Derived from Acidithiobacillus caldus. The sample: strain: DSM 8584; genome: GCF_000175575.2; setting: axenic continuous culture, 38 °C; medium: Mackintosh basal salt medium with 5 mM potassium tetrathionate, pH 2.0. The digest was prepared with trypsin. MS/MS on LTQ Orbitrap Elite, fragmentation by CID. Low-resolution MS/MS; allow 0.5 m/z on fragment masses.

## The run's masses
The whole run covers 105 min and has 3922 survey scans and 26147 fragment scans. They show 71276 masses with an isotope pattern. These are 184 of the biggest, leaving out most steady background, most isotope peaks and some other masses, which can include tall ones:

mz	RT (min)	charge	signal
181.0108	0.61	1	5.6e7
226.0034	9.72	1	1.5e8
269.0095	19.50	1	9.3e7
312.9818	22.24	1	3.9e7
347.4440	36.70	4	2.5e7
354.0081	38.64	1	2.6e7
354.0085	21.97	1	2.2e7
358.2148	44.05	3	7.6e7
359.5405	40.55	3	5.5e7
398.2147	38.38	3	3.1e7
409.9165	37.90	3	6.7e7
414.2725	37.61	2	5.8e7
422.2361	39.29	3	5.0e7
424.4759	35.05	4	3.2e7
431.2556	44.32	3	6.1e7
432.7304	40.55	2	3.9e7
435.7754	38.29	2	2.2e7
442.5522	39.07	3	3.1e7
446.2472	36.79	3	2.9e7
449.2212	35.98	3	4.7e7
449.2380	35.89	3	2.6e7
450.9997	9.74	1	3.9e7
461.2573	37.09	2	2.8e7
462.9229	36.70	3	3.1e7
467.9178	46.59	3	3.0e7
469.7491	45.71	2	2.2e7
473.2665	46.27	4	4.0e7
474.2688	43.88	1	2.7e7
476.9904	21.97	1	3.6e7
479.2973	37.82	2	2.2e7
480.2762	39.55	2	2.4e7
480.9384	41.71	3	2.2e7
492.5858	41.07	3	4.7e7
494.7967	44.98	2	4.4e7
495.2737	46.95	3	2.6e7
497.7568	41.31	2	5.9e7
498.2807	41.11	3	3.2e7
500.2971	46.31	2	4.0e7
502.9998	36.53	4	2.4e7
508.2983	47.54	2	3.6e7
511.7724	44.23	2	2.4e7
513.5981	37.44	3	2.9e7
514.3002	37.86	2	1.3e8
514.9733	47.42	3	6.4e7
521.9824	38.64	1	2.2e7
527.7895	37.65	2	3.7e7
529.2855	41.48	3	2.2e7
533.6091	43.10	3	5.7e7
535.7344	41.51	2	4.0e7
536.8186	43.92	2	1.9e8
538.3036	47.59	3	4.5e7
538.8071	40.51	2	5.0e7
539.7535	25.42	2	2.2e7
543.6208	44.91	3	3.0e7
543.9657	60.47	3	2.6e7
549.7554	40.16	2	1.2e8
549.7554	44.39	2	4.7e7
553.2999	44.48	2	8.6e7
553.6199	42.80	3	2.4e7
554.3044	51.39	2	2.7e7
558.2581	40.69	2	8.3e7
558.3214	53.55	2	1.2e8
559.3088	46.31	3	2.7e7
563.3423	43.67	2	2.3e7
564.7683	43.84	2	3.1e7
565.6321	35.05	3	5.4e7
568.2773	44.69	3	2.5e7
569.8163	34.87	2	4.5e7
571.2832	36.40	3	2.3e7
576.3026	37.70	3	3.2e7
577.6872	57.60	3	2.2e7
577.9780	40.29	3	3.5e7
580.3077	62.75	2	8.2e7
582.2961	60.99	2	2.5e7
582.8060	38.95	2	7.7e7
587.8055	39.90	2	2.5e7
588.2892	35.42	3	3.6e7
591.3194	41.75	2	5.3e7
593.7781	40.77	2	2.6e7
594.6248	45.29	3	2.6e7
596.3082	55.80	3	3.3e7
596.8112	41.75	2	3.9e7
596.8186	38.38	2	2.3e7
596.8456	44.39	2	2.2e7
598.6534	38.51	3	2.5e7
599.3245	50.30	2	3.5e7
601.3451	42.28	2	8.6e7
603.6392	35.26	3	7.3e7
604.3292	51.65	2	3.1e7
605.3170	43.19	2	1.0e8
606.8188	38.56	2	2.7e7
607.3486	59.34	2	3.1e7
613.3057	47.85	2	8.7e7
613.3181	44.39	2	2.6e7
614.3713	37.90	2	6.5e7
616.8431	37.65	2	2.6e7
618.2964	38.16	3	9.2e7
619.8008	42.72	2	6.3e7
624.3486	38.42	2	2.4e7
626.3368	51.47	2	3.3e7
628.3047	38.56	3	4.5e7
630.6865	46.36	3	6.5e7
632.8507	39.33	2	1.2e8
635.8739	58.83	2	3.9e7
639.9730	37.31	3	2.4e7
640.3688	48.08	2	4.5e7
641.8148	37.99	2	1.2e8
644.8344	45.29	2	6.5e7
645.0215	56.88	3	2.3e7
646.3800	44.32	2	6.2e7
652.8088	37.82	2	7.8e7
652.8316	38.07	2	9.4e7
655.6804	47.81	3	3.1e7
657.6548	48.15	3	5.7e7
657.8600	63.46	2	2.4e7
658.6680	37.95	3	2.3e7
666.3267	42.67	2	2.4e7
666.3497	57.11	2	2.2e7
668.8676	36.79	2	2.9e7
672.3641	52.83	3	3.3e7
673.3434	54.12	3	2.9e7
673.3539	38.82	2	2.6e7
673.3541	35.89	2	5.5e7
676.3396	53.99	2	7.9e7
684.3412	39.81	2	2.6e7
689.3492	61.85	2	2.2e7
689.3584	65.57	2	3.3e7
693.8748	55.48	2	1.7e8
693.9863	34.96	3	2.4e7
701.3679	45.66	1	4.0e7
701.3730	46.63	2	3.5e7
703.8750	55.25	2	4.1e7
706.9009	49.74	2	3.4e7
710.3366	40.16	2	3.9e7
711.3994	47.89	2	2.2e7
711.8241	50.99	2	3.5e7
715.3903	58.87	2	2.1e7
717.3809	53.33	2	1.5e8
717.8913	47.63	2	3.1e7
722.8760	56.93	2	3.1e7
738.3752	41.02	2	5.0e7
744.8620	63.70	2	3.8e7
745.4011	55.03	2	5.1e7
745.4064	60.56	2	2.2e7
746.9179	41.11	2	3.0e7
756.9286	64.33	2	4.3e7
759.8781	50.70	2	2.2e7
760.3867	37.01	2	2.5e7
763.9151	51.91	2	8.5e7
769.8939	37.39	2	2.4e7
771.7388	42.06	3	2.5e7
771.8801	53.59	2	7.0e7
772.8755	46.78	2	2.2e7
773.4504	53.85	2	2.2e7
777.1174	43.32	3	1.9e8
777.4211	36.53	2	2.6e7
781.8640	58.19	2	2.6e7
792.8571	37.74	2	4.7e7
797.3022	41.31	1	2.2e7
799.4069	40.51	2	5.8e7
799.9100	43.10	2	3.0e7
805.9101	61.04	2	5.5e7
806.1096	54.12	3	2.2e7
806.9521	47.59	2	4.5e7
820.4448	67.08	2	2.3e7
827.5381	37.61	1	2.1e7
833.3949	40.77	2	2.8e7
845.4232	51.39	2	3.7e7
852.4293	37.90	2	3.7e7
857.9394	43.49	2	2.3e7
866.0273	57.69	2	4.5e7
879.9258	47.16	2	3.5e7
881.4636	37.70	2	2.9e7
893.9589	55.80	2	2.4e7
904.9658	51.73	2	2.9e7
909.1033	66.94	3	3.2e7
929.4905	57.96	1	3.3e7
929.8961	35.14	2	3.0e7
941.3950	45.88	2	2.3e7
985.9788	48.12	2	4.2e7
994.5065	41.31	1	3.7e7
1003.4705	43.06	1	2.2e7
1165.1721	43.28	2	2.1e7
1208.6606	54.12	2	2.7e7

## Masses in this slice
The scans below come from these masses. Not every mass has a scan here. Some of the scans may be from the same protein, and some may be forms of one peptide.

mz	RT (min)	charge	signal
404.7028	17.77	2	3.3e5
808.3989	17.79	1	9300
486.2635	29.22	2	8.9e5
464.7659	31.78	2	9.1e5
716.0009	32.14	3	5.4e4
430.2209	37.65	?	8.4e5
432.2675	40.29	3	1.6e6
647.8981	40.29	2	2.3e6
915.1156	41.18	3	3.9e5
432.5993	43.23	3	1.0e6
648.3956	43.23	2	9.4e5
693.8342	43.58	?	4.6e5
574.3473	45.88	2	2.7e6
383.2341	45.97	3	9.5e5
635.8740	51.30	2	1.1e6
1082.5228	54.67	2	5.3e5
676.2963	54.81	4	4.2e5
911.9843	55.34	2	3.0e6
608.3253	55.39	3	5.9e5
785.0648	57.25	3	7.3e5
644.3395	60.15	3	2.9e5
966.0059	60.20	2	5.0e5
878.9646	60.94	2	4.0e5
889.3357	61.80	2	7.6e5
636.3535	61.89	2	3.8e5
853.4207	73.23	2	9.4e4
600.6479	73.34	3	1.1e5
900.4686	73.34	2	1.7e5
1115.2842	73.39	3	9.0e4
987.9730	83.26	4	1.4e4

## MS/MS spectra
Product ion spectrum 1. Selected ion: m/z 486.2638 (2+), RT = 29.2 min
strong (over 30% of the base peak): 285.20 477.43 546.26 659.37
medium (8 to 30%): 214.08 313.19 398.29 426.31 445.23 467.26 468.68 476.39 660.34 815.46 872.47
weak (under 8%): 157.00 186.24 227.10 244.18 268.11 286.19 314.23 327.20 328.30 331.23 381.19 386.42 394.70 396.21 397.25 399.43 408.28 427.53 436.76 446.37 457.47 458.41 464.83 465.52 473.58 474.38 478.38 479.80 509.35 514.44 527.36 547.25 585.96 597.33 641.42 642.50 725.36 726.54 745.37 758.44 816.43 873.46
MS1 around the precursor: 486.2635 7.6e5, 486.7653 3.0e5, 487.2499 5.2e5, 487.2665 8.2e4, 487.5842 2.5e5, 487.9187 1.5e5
Identified fragments: no assignments
Suggested sequence: none found

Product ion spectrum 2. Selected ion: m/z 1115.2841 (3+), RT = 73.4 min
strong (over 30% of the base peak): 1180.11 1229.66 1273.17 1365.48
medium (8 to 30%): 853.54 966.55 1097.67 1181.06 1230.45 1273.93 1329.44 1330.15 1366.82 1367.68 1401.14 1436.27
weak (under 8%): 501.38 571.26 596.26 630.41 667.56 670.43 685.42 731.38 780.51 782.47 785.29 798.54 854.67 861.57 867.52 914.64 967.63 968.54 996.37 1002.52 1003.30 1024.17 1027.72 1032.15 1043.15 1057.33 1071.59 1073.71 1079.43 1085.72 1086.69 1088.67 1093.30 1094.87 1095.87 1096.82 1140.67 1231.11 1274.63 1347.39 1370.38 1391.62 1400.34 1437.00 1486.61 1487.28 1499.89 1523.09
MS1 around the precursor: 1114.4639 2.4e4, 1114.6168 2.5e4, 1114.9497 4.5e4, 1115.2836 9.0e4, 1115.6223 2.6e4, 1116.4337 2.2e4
Identified fragments: no assignments
Suggested sequence: none found

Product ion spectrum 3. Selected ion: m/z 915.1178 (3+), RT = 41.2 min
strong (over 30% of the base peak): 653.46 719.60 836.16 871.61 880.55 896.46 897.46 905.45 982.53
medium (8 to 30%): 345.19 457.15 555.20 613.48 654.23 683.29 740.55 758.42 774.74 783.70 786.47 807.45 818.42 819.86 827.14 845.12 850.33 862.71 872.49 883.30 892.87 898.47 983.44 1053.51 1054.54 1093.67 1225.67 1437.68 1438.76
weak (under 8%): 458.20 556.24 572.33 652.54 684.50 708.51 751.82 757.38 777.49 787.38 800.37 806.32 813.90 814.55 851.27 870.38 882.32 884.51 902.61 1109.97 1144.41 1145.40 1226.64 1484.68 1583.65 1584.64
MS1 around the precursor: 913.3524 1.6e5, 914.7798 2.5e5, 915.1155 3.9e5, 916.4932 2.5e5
Identified fragments:
982.53	y9
1053.51	y10
708.51	b14^2
751.82	b15^2
845.12	b17^2
880.55	b18^2
1093.67	b22^2
806.32	y16-18^2
1484.68	b15-18
786.47	b16-18^2
836.16	b17-18^2
871.61	b18-18^2
983.44	y9 M+1
1054.54	y10 M+1
Suggested sequence: RQTQNSGPATAGMDSSVAPELSSPQPK at M+2
Match confidence: moderate, 80%
Other possibilities: anything else [very low, 20%]
Source protein: HTH cro/C1-type domain-containing protein (BAE27_10215, A0A1E7YL97), if the peptide is right

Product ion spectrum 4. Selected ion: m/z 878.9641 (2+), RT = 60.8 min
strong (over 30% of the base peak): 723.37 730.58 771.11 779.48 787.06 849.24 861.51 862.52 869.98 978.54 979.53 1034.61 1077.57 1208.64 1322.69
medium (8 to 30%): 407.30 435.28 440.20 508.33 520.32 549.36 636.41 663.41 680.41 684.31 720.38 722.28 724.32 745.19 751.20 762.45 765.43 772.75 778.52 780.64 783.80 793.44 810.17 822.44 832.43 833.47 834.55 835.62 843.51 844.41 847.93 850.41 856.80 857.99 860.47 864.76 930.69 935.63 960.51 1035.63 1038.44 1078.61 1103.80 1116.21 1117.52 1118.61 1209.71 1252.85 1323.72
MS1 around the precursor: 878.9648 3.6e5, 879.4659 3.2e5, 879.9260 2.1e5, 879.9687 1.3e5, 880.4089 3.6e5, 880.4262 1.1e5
Identified fragments:
508.33	y4
636.41	y5
723.37	y6
822.44	y7
978.54	y9
1077.57	y10
1208.64	y11
1322.69	y12
730.58	y13^2
787.06	y14^2
843.51	y15^2
435.28	b4
549.36	b5
680.41	b6
779.48	b7
935.63	b9
1034.61	b10
960.51	y9-18
663.41	b6-17
762.45	b7-17
860.47	b8-18
861.51	b8-17
407.30	a4
869.98	prec-18^2
724.32	y6 M+1
780.64	b7 M+1
862.52	b8-17 M+1
979.53	y9 M+1
1035.63	b10 M+1
1078.61	y10 M+1
1209.71	y11 M+1
1323.72	y12 M+1
Suggested sequence: ALLHNMVVGVSQGFER
Match confidence: very high, 99%
Other possibilities: none
Source protein: Large ribosomal subunit protein uL6 (rplF, A0A1E7YQT8)

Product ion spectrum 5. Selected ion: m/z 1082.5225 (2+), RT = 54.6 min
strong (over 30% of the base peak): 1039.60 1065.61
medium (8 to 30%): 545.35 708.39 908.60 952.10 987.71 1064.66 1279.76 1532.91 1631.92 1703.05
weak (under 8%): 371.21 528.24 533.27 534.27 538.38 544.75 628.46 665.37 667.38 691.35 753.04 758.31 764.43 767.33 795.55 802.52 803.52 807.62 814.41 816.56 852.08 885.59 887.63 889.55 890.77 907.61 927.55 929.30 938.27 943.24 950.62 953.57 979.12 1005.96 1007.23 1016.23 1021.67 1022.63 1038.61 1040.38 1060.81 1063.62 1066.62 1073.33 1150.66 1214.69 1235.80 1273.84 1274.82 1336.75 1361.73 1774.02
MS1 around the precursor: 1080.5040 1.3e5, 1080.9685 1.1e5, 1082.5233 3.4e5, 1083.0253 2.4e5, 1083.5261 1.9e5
Identified fragments:
533.27	y6
885.59	y10
1214.69	y13
1361.73	y14
803.52	b9
950.62	b10
1021.67	b11
1150.66	b12
1279.76	b13
1336.75	b14
1532.91	b16
1631.92	b17
1703.05	b18
1774.02	b19
952.10	b20^2
987.71	b21^2
1022.63	b11 M+1
Suggested sequence: AAANGHPLAFAEEGPVVAAEAGD
Match confidence: very high, 99%
Other possibilities: none
Source protein: Protein RecA (recA, A0A1E7YJF7)

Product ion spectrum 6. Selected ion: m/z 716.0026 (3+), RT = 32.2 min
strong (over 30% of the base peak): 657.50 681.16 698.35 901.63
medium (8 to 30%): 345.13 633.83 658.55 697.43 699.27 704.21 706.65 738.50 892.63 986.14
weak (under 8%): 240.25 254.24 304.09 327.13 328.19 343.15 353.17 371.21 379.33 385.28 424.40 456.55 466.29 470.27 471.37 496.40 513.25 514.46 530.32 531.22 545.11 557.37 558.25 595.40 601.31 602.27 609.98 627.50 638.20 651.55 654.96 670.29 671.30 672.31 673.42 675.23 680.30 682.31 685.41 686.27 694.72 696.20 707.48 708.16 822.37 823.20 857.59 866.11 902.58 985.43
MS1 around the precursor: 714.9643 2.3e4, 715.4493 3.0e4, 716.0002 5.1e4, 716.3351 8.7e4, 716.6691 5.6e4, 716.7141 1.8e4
Identified fragments:
345.13	y4
671.30	y8
738.50	b16^2
822.37	b18^2
866.11	b19^2
901.63	b20^2
633.83	b21^3
657.50	b22^3
681.16	b23^3
892.63	b20-18^2
Suggested sequence: ASSHGETPSGELHGGAPASAPAAS
Match confidence: moderate, 80%
Other possibilities: anything else [very low, 20%]
Source protein: HTH cro/C1-type domain-containing protein (BAE27_10215, A0A1E7YL97), if the peptide is right

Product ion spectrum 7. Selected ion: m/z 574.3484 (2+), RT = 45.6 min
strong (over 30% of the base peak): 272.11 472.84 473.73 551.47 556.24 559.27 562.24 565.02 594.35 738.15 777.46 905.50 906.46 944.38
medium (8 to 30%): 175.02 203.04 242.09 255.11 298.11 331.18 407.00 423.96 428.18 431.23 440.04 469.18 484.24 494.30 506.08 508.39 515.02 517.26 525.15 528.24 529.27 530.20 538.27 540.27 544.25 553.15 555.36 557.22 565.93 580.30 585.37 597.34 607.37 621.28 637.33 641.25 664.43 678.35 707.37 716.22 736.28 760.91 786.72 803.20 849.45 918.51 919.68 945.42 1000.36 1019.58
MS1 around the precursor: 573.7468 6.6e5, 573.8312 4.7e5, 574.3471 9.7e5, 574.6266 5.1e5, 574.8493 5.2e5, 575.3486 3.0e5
Identified fragments:
175.02	y1
494.30	y4
551.47	y5
664.43	y6
777.46	y7
1019.58	y9
242.09	b2
484.24	b4
597.34	b5
580.30	b5-17
637.33	b6-17
565.02	prec-18^2
Suggested sequence: KLEIIGVGYR
Match confidence: very high, 99%
Other possibilities: none
Source protein: Large ribosomal subunit protein uL6 (rplF, A0A1E7YQT8)

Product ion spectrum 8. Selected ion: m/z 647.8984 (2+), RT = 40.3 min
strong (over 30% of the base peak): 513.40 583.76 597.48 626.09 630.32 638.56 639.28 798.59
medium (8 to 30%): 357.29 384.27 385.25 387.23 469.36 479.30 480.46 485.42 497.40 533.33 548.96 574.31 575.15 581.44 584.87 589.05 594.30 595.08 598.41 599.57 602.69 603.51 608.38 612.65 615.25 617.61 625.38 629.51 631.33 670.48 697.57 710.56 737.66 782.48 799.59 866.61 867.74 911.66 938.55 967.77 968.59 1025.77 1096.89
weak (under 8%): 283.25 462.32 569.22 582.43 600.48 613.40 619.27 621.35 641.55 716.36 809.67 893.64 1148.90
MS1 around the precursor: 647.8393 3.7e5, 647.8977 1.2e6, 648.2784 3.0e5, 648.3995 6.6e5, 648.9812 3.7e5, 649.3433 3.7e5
Identified fragments:
357.29	y3
513.40	y4
697.57	y6
798.59	y7
911.66	y8
1025.77	y9
1096.89	y10
548.96	y10^2
597.48	y11^2
384.27	b4
497.40	b5
782.48	b8
938.55	b9
1148.90	b11
893.64	y8-18
479.30	b5-18
581.44	b6-17
469.36	a5
641.55	a7
638.56	prec-18^2
799.59	y7 M+1
Suggested sequence: TPANITAIRPLK
Match confidence: very high, 99%
Other possibilities: none
Source protein: Cell shape-determining protein MreB (mreB, A0A1E7YM53)

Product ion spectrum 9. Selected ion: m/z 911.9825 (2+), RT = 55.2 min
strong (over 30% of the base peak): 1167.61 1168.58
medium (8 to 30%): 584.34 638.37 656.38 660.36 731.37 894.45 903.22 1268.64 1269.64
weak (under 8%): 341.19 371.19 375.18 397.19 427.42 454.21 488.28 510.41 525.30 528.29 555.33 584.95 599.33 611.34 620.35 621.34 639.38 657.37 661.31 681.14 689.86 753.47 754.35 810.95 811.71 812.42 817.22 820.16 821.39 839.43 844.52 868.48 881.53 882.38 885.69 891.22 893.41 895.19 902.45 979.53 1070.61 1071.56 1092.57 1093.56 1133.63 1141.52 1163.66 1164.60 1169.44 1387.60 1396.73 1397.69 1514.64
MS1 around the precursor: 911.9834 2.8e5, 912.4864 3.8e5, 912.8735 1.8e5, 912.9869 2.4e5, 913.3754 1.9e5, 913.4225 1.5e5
Identified fragments:
375.18	y3
488.28	y4
660.36	y6
731.37	y7
844.52	y8
1070.61	y10
1167.61	y11
584.34	y11^2
1268.64	y12
1396.73	y13
427.42	b4
555.33	b5
656.38	b6
753.47	b7
979.53	b9
1092.57	b10
1163.66	b11
638.37	b6-18
903.22	prec-18^2
657.37	b6 M+1
661.31	y6 M+1
1071.56	y10 M+1
1093.56	b10 M+1
1164.60	b11 M+1
1168.58	y11 M+1
1269.64	y12 M+1
1397.69	y13 M+1
Suggested sequence: LALEQTPPELAGDIAER
Match confidence: very high, 99%
Other possibilities: none
Source protein: Cell shape-determining protein MreB (mreB, A0A1E7YM53)

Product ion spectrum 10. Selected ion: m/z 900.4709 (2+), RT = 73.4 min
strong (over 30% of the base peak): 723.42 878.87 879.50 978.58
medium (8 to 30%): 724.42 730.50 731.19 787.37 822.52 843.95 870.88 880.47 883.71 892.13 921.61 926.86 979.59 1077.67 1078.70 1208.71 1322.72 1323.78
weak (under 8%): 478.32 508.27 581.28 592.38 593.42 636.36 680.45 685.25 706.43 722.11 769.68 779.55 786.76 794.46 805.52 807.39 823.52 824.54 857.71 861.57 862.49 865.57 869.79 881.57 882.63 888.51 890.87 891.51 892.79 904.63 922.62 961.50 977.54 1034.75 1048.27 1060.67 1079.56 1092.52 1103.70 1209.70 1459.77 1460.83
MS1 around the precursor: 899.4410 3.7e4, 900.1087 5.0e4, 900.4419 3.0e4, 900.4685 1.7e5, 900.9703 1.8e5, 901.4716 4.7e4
Compared with scan 4, the neutral mass is about 43.01 Da heavier. The peaks in common include scan 4's y4, y5, y9, y11, y12, y13^2 and y14^2. Shifted by that mass: that scan's b4 to 478.32, b5 to 592.38.
Identified fragments:
508.27	y4
636.36	y5
879.50	y8
978.58	y9
1208.71	y11
1322.72	y12
1459.77	y13
730.50	y13^2
787.37	y14^2
478.32	b4
592.38	b5
921.61	b8
861.57	y8-18
862.49	y8-17
904.63	b8-17
794.46	a7
723.42	y6 or b6
822.52	y7 or b7
1077.67	y10 or b10
891.51	prec-18^2
593.42	b5 M+1
880.47	y8 M+1
922.62	b8 M+1
979.59	y9 M+1
1209.70	y11 M+1
1323.78	y12 M+1
1460.83	y13 M+1
Suggested sequence: [Carbamyl]-ALLHNMVVGVSQGFER
Match confidence: high, 85%
Other possibilities: anything else [very low, 15%]
Source protein: Large ribosomal subunit protein uL6 (rplF, A0A1E7YQT8)

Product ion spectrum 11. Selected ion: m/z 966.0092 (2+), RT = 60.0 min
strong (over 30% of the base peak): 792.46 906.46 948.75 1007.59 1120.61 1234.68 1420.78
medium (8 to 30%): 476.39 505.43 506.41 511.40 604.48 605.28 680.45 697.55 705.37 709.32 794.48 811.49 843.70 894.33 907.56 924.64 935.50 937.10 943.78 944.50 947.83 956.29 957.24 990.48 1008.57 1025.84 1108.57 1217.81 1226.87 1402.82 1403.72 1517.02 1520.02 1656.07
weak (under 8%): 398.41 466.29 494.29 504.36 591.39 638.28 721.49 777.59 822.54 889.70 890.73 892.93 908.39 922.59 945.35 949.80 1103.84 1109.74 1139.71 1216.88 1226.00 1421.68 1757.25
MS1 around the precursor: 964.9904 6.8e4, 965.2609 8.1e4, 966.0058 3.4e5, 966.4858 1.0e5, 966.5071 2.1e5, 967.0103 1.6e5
Identified fragments:
476.39	y4
591.39	y5
705.37	y6
792.46	y7
906.46	y8
1007.59	y9
504.36	y9^2
1120.61	y10
1234.68	y11
1420.78	y12
1520.02	y13
511.40	b5
697.55	b6
811.49	b7
924.64	b8
1139.71	b10
1226.87	b11
1656.07	b15
990.48	y9-17
1402.82	y12-18
1403.72	y12-17
843.70	y15-18^2
494.29	b5-17
680.45	b6-17
794.48	b7-17
957.24	prec-18^2
1008.57	y9 M+1
1421.68	y12 M+1
Suggested sequence: LNALVWNLTNSNDTVTR
Match confidence: very high, 99%
Other possibilities: none
Source protein: Lipoprotein (BAE27_11010, A0A1E7YL08)

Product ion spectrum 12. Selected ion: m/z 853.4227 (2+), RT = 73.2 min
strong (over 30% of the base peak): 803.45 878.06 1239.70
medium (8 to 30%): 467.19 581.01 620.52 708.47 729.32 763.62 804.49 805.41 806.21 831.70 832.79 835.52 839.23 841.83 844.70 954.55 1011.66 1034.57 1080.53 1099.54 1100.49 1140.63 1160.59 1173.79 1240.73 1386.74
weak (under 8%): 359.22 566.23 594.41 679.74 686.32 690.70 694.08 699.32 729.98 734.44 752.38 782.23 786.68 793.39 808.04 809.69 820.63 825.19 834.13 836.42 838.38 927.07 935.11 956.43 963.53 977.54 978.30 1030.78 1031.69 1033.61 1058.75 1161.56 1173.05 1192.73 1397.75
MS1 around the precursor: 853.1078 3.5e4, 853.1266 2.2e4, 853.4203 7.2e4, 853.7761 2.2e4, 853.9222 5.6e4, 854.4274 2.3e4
Identified fragments:
467.19	y4
566.23	y5
752.38	y7
954.55	b8
1011.66	b9
1140.63	b10
1239.70	b11
620.52	b11^2
1386.74	b12
734.44	y7-18
844.70	prec-18^2
1240.73	b11 M+1
Suggested sequence: ALEELERLGEVFADD
Match confidence: very high, 99%
Other possibilities: none
Source protein: Cell shape-determining protein MreB (mreB, A0A1E7YM53)

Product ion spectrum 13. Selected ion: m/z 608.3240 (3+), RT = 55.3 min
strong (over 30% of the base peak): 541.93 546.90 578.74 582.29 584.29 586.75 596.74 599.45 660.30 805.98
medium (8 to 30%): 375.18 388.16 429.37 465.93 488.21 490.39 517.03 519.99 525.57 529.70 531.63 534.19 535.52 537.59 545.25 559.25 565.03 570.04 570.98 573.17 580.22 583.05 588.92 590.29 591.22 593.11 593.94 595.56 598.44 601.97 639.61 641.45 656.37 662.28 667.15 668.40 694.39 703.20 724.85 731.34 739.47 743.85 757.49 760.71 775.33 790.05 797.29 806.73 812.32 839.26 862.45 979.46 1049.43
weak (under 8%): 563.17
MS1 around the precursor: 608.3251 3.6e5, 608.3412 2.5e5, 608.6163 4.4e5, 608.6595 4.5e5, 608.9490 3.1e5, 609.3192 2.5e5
Same neutral mass as scan 9, in a different charge state and at about the same time. Shared peaks include that scan's b6, b9, y3, y4, y6, y7 and y11^2.
Identified fragments:
375.18	y3
488.21	y4
660.30	y6
731.34	y7
584.29	y11^2
656.37	b6
979.46	b9
490.39	b9^2
546.90	b10^2
582.29	b11^2
668.40	b13^2
724.85	b14^2
760.71	b15^2
Suggested sequence: LALEQTPPELAGDIAER
Match confidence: high, 90%
Other possibilities: none
Source protein: Cell shape-determining protein MreB (mreB, A0A1E7YM53)

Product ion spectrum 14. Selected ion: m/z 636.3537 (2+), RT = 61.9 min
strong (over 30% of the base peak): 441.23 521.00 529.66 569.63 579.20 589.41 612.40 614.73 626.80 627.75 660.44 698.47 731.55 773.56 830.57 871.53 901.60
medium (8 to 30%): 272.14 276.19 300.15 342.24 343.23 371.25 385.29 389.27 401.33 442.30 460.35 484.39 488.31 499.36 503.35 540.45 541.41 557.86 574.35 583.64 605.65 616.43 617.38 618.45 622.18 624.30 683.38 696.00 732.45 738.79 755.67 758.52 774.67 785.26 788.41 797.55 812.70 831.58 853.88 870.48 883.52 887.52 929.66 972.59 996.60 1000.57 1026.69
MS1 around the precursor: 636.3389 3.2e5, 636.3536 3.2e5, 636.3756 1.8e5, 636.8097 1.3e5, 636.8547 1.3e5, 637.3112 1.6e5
Identified fragments:
276.19	y2
389.27	y3
460.35	y4
589.41	y5
660.44	y6
773.56	y7
901.60	y8
972.59	y9
300.15	b3
371.25	b4
499.36	b5
612.40	b6
683.38	b7
883.52	b9
996.60	b10
272.14	a3
343.23	a4
627.75	prec-18^2
774.67	y7 M+1
Suggested sequence: LDAAQLAEALTR
Match confidence: very high, 99%
Other possibilities: none
Source protein: Oligoendopeptidase F (BAE27_08050, A0A1E7YTD7)

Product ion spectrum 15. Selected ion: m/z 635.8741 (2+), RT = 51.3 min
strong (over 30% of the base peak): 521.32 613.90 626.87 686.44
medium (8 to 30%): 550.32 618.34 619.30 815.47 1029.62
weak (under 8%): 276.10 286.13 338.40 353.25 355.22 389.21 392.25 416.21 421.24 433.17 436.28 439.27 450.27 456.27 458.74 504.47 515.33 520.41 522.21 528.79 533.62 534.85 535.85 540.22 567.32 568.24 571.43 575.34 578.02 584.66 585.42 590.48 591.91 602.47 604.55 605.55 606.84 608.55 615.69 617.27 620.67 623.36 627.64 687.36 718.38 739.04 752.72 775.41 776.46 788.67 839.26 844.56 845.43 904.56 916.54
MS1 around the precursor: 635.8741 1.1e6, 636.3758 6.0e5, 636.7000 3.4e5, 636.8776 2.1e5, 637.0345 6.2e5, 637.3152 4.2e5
Identified fragments:
276.10	y2
389.21	y3
686.44	y6
815.47	y7
916.54	y8
1029.62	y9
355.22	b3
585.42	b5
571.43	y5-18
439.27	b4-17
567.32	b5-18
626.87	prec-18^2
687.36	y6 M+1
Suggested sequence: QILTEPSLLTR
Match confidence: high, 95%
Other possibilities: none
Source protein: ABC transporter substrate-binding protein (BAE30_14000, A0A1E7YSH0)

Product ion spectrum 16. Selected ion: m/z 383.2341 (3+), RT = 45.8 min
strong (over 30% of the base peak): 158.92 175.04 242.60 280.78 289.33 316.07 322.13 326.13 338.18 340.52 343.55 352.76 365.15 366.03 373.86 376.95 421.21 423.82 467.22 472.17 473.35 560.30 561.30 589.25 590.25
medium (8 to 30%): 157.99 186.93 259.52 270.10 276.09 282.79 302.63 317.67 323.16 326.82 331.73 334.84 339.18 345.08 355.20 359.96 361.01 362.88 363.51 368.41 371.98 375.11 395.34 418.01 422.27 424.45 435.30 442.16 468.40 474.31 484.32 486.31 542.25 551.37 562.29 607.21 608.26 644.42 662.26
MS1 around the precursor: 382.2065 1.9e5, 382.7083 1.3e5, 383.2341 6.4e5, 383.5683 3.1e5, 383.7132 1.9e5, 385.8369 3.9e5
The same neutral mass as scan 7, in a different charge state and at about the same time. Shared peaks include that scan's b4, y1 and y5.
Identified fragments:
175.04	y1
338.18	y2
395.34	y3
551.37	y5
276.09	y5^2
484.32	b4
Suggested sequence: KLEIIGVGYR
Match confidence: high, 95%
Other possibilities: none
Source protein: Large ribosomal subunit protein uL6 (rplF, A0A1E7YQT8)

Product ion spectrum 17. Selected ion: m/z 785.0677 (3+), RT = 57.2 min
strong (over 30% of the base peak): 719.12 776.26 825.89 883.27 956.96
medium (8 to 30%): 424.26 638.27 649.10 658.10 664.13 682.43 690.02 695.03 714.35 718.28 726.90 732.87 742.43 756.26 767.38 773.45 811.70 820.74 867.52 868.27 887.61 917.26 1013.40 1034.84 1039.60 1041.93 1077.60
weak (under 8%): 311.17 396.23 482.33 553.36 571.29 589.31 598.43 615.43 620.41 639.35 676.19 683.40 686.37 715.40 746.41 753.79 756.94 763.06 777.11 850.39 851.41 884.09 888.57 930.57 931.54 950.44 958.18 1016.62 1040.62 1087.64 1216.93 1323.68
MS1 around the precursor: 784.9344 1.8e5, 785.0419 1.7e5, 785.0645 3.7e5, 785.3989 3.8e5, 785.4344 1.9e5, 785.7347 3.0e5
Identified fragments:
615.43	y6
714.35	y7
1039.60	y10
664.13	y12^2
732.87	y13^2
776.26	y14^2
825.89	y15^2
883.27	y16^2
956.96	y17^2
638.27	y17^3
1013.40	y18^2
1041.93	y19^2
695.03	y19^3
742.43	y21^3
658.10	b12^2
763.06	b14^2
820.74	b15^2
311.17	b4-18
424.26	b5-18
686.37	b7-18
649.10	b12-18^2
715.40	y7 M+1
1040.62	y10 M+1
Suggested sequence: EAAGLFDVSHMRPLDVSGPQAR
Match confidence: very high, 99%
Other possibilities: none
Source protein: aminomethyltransferase (BAE27_10595, A0A1E7YLC8)

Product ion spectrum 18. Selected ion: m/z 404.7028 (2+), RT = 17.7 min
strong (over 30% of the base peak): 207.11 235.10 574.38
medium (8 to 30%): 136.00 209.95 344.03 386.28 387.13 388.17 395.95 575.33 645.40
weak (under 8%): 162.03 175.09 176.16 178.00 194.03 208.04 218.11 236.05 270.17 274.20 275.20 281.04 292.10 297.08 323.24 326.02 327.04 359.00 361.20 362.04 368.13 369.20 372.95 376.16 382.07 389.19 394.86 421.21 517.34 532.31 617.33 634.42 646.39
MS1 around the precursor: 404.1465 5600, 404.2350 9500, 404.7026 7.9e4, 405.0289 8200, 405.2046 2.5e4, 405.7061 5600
Identified fragments:
175.09	y1
517.34	y4
574.38	y5
645.40	y6
235.10	b2
292.10	b3
218.11	b2-17
275.20	b3-17
207.11	a2
395.95	prec-18^2
575.33	y5 M+1
646.39	y6 M+1
Suggested sequence: YAGENVR
Match confidence: very high, 99%
Other possibilities: none
Source protein: Large ribosomal subunit protein uL6 (rplF, A0A1E7YQT8)

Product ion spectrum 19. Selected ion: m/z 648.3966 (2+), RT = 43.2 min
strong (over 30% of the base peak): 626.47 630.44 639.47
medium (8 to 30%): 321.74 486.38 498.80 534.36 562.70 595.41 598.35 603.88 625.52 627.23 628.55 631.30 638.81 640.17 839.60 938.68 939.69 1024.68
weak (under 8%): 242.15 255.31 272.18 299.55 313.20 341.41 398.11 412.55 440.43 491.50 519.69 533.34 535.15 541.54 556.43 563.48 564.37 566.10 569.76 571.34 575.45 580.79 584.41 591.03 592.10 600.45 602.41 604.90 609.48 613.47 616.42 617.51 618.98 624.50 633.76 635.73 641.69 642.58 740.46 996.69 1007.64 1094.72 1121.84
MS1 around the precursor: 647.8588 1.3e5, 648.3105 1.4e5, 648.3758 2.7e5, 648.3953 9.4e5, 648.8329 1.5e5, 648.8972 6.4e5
Identified fragments:
272.18	y2
486.38	y4
642.58	y5
556.43	y10^2
242.15	b3
341.41	b4
440.43	b5
1024.68	b10
1121.84	b11
625.52	y5-17
740.46	y6-17
839.60	y7-17
938.68	y8-17
1094.72	y10-17
1007.64	b10-17
313.20	a4
626.47	a7
639.47	prec-18^2
Suggested sequence: LAGVVVDRLTPR
Match confidence: very high, 99%
Other possibilities: none
Source protein: Nucleoside-diphosphate sugar epimerase (BAE30_07360, A0A1E7YW15)

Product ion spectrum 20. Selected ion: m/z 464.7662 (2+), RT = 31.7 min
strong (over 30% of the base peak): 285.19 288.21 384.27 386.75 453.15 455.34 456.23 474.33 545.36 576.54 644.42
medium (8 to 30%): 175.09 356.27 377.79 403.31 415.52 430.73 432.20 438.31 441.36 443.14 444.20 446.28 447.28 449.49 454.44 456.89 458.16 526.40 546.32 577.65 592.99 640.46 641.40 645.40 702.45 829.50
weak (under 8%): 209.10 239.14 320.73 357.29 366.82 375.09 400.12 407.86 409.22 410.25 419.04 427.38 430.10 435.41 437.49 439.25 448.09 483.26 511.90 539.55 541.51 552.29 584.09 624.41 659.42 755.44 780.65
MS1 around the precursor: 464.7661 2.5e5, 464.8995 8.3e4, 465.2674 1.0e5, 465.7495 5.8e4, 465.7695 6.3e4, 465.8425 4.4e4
Identified fragments:
175.09	y1
288.21	y2
403.31	y3
474.33	y4
545.36	y5
644.42	y6
386.75	y7^2
829.50	y8
415.52	y8^2
285.19	b3
384.27	b4
455.34	b5
526.40	b6
641.40	b7
755.44	y7-17
438.31	b5-17
624.41	b7-17
356.27	a4
427.38	a5
546.32	y5 M+1
645.40	y6 M+1
Suggested sequence: VGQVAADIR
Match confidence: very high, 99%
Other possibilities: none
Source protein: Large ribosomal subunit protein uL6 (rplF, A0A1E7YQT8)

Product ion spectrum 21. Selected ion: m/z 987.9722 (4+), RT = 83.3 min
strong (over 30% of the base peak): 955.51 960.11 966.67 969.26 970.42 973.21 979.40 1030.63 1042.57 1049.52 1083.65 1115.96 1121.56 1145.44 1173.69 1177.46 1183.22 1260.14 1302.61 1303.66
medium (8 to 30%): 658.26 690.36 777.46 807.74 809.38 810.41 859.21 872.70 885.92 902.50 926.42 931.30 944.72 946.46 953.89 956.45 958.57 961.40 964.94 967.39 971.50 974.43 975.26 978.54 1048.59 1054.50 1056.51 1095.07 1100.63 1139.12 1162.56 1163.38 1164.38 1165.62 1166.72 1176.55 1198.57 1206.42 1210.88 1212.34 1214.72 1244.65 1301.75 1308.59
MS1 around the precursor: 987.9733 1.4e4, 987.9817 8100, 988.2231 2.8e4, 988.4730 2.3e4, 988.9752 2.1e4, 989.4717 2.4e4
Identified fragments: no assignments
Suggested sequence: no peptide assigned

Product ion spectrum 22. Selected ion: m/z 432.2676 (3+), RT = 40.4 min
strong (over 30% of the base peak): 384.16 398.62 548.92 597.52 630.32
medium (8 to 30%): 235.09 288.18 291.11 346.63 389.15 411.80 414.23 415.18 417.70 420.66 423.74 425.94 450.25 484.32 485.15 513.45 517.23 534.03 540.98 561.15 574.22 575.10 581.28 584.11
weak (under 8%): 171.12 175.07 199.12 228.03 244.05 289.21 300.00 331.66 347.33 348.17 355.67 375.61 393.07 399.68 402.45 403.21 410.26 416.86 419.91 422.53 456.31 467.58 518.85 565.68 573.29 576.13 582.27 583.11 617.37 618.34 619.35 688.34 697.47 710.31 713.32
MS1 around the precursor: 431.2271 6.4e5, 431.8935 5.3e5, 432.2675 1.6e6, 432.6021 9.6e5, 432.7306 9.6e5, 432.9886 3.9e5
Same neutral mass as scan 8, at another charge and at about the same time. Shared peaks include scan 8's b4, y6, y10^2 and y11^2.
Identified fragments:
697.47	y6
456.31	y8^2
548.92	y10^2
597.52	y11^2
398.62	y11^3
199.12	b2
384.16	b4
575.10	b11^2
171.12	a2
513.45	y4 or y9^2
Suggested sequence: TPANITAIRPLK
Match confidence: very high, 98%
Other possibilities: none
Source protein: Cell shape-determining protein MreB (mreB, A0A1E7YM53)

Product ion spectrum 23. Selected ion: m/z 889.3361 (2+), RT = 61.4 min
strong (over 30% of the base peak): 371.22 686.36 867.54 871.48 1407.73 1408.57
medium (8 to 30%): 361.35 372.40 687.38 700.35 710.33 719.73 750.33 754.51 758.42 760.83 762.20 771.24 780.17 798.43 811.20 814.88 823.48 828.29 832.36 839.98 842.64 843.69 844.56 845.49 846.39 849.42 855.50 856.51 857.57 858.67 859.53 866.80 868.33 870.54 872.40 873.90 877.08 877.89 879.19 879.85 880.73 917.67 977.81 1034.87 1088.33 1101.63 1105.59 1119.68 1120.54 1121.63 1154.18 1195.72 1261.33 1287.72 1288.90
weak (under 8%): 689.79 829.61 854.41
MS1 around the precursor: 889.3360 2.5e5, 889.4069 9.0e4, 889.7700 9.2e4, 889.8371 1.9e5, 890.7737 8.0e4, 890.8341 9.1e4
Identified fragments: no assignments
Suggested sequence: unknown

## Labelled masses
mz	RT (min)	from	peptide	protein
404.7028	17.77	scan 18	YAGENVR	rplF
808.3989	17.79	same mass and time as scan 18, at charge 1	YAGENVR	rplF
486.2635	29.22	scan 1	not assigned	-
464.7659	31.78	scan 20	VGQVAADIR	rplF
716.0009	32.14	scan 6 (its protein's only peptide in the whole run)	ASSHGETPSGELHGGAPASAPAAS (uncertain)	HTH cro/C1-type domain-containing protein (A0A1E7YL97), if the peptide is right (rests on one peptide)
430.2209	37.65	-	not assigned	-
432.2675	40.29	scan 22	TPANITAIRPLK	mreB
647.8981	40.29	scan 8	TPANITAIRPLK	mreB
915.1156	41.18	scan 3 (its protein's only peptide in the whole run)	RQTQNSGPATAGMDSSVAPELSSPQPK at M+2 (uncertain)	HTH cro/C1-type domain-containing protein (A0A1E7YL97), if the peptide is right (rests on one peptide)
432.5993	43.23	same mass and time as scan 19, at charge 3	LAGVVVDRLTPR	Nucleoside-diphosphate sugar epimerase (A0A1E7YW15)
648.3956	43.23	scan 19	LAGVVVDRLTPR	Nucleoside-diphosphate sugar epimerase (A0A1E7YW15)
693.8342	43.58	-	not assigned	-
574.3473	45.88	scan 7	KLEIIGVGYR	rplF
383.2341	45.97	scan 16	KLEIIGVGYR	rplF
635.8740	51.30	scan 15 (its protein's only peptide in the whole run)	QILTEPSLLTR	ABC transporter substrate-binding protein (A0A1E7YSH0) (rests on one peptide)
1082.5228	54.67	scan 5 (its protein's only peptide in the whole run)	AAANGHPLAFAEEGPVVAAEAGD	recA (rests on one peptide)
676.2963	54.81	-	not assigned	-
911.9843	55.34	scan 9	LALEQTPPELAGDIAER	mreB
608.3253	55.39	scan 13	LALEQTPPELAGDIAER	mreB
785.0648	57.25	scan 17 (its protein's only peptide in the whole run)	EAAGLFDVSHMRPLDVSGPQAR	aminomethyltransferase (A0A1E7YLC8) (rests on one peptide)
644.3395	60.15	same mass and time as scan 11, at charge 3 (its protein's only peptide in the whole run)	LNALVWNLTNSNDTVTR	Lipoprotein (A0A1E7YL08) (rests on one peptide)
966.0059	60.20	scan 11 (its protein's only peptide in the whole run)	LNALVWNLTNSNDTVTR	Lipoprotein (A0A1E7YL08) (rests on one peptide)
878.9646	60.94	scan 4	ALLHNMVVGVSQGFER	rplF
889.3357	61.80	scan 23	not assigned	-
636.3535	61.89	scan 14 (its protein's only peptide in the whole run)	LDAAQLAEALTR	Oligoendopeptidase F (A0A1E7YTD7) (rests on one peptide)
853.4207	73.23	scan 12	ALEELERLGEVFADD	mreB
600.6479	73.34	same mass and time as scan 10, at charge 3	[Carbamyl]-ALLHNMVVGVSQGFER	rplF
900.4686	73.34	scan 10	[Carbamyl]-ALLHNMVVGVSQGFER	rplF
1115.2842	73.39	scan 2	not assigned	-
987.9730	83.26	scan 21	not assigned	-

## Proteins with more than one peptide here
- Scans 4, 7, 10, 16, 18 and 20: 4 peptides of Large ribosomal subunit protein uL6 (rplF, A0A1E7YQT8). These scans cover residues 67-92, 138-146 and 161-167 of its 174 residues.
- Scans 8, 9, 12, 13 and 22: 3 peptides of Cell shape-determining protein MreB (mreB, A0A1E7YM53). These scans cover residues 67-78, 274-290 and 333-347 of its 347 residues.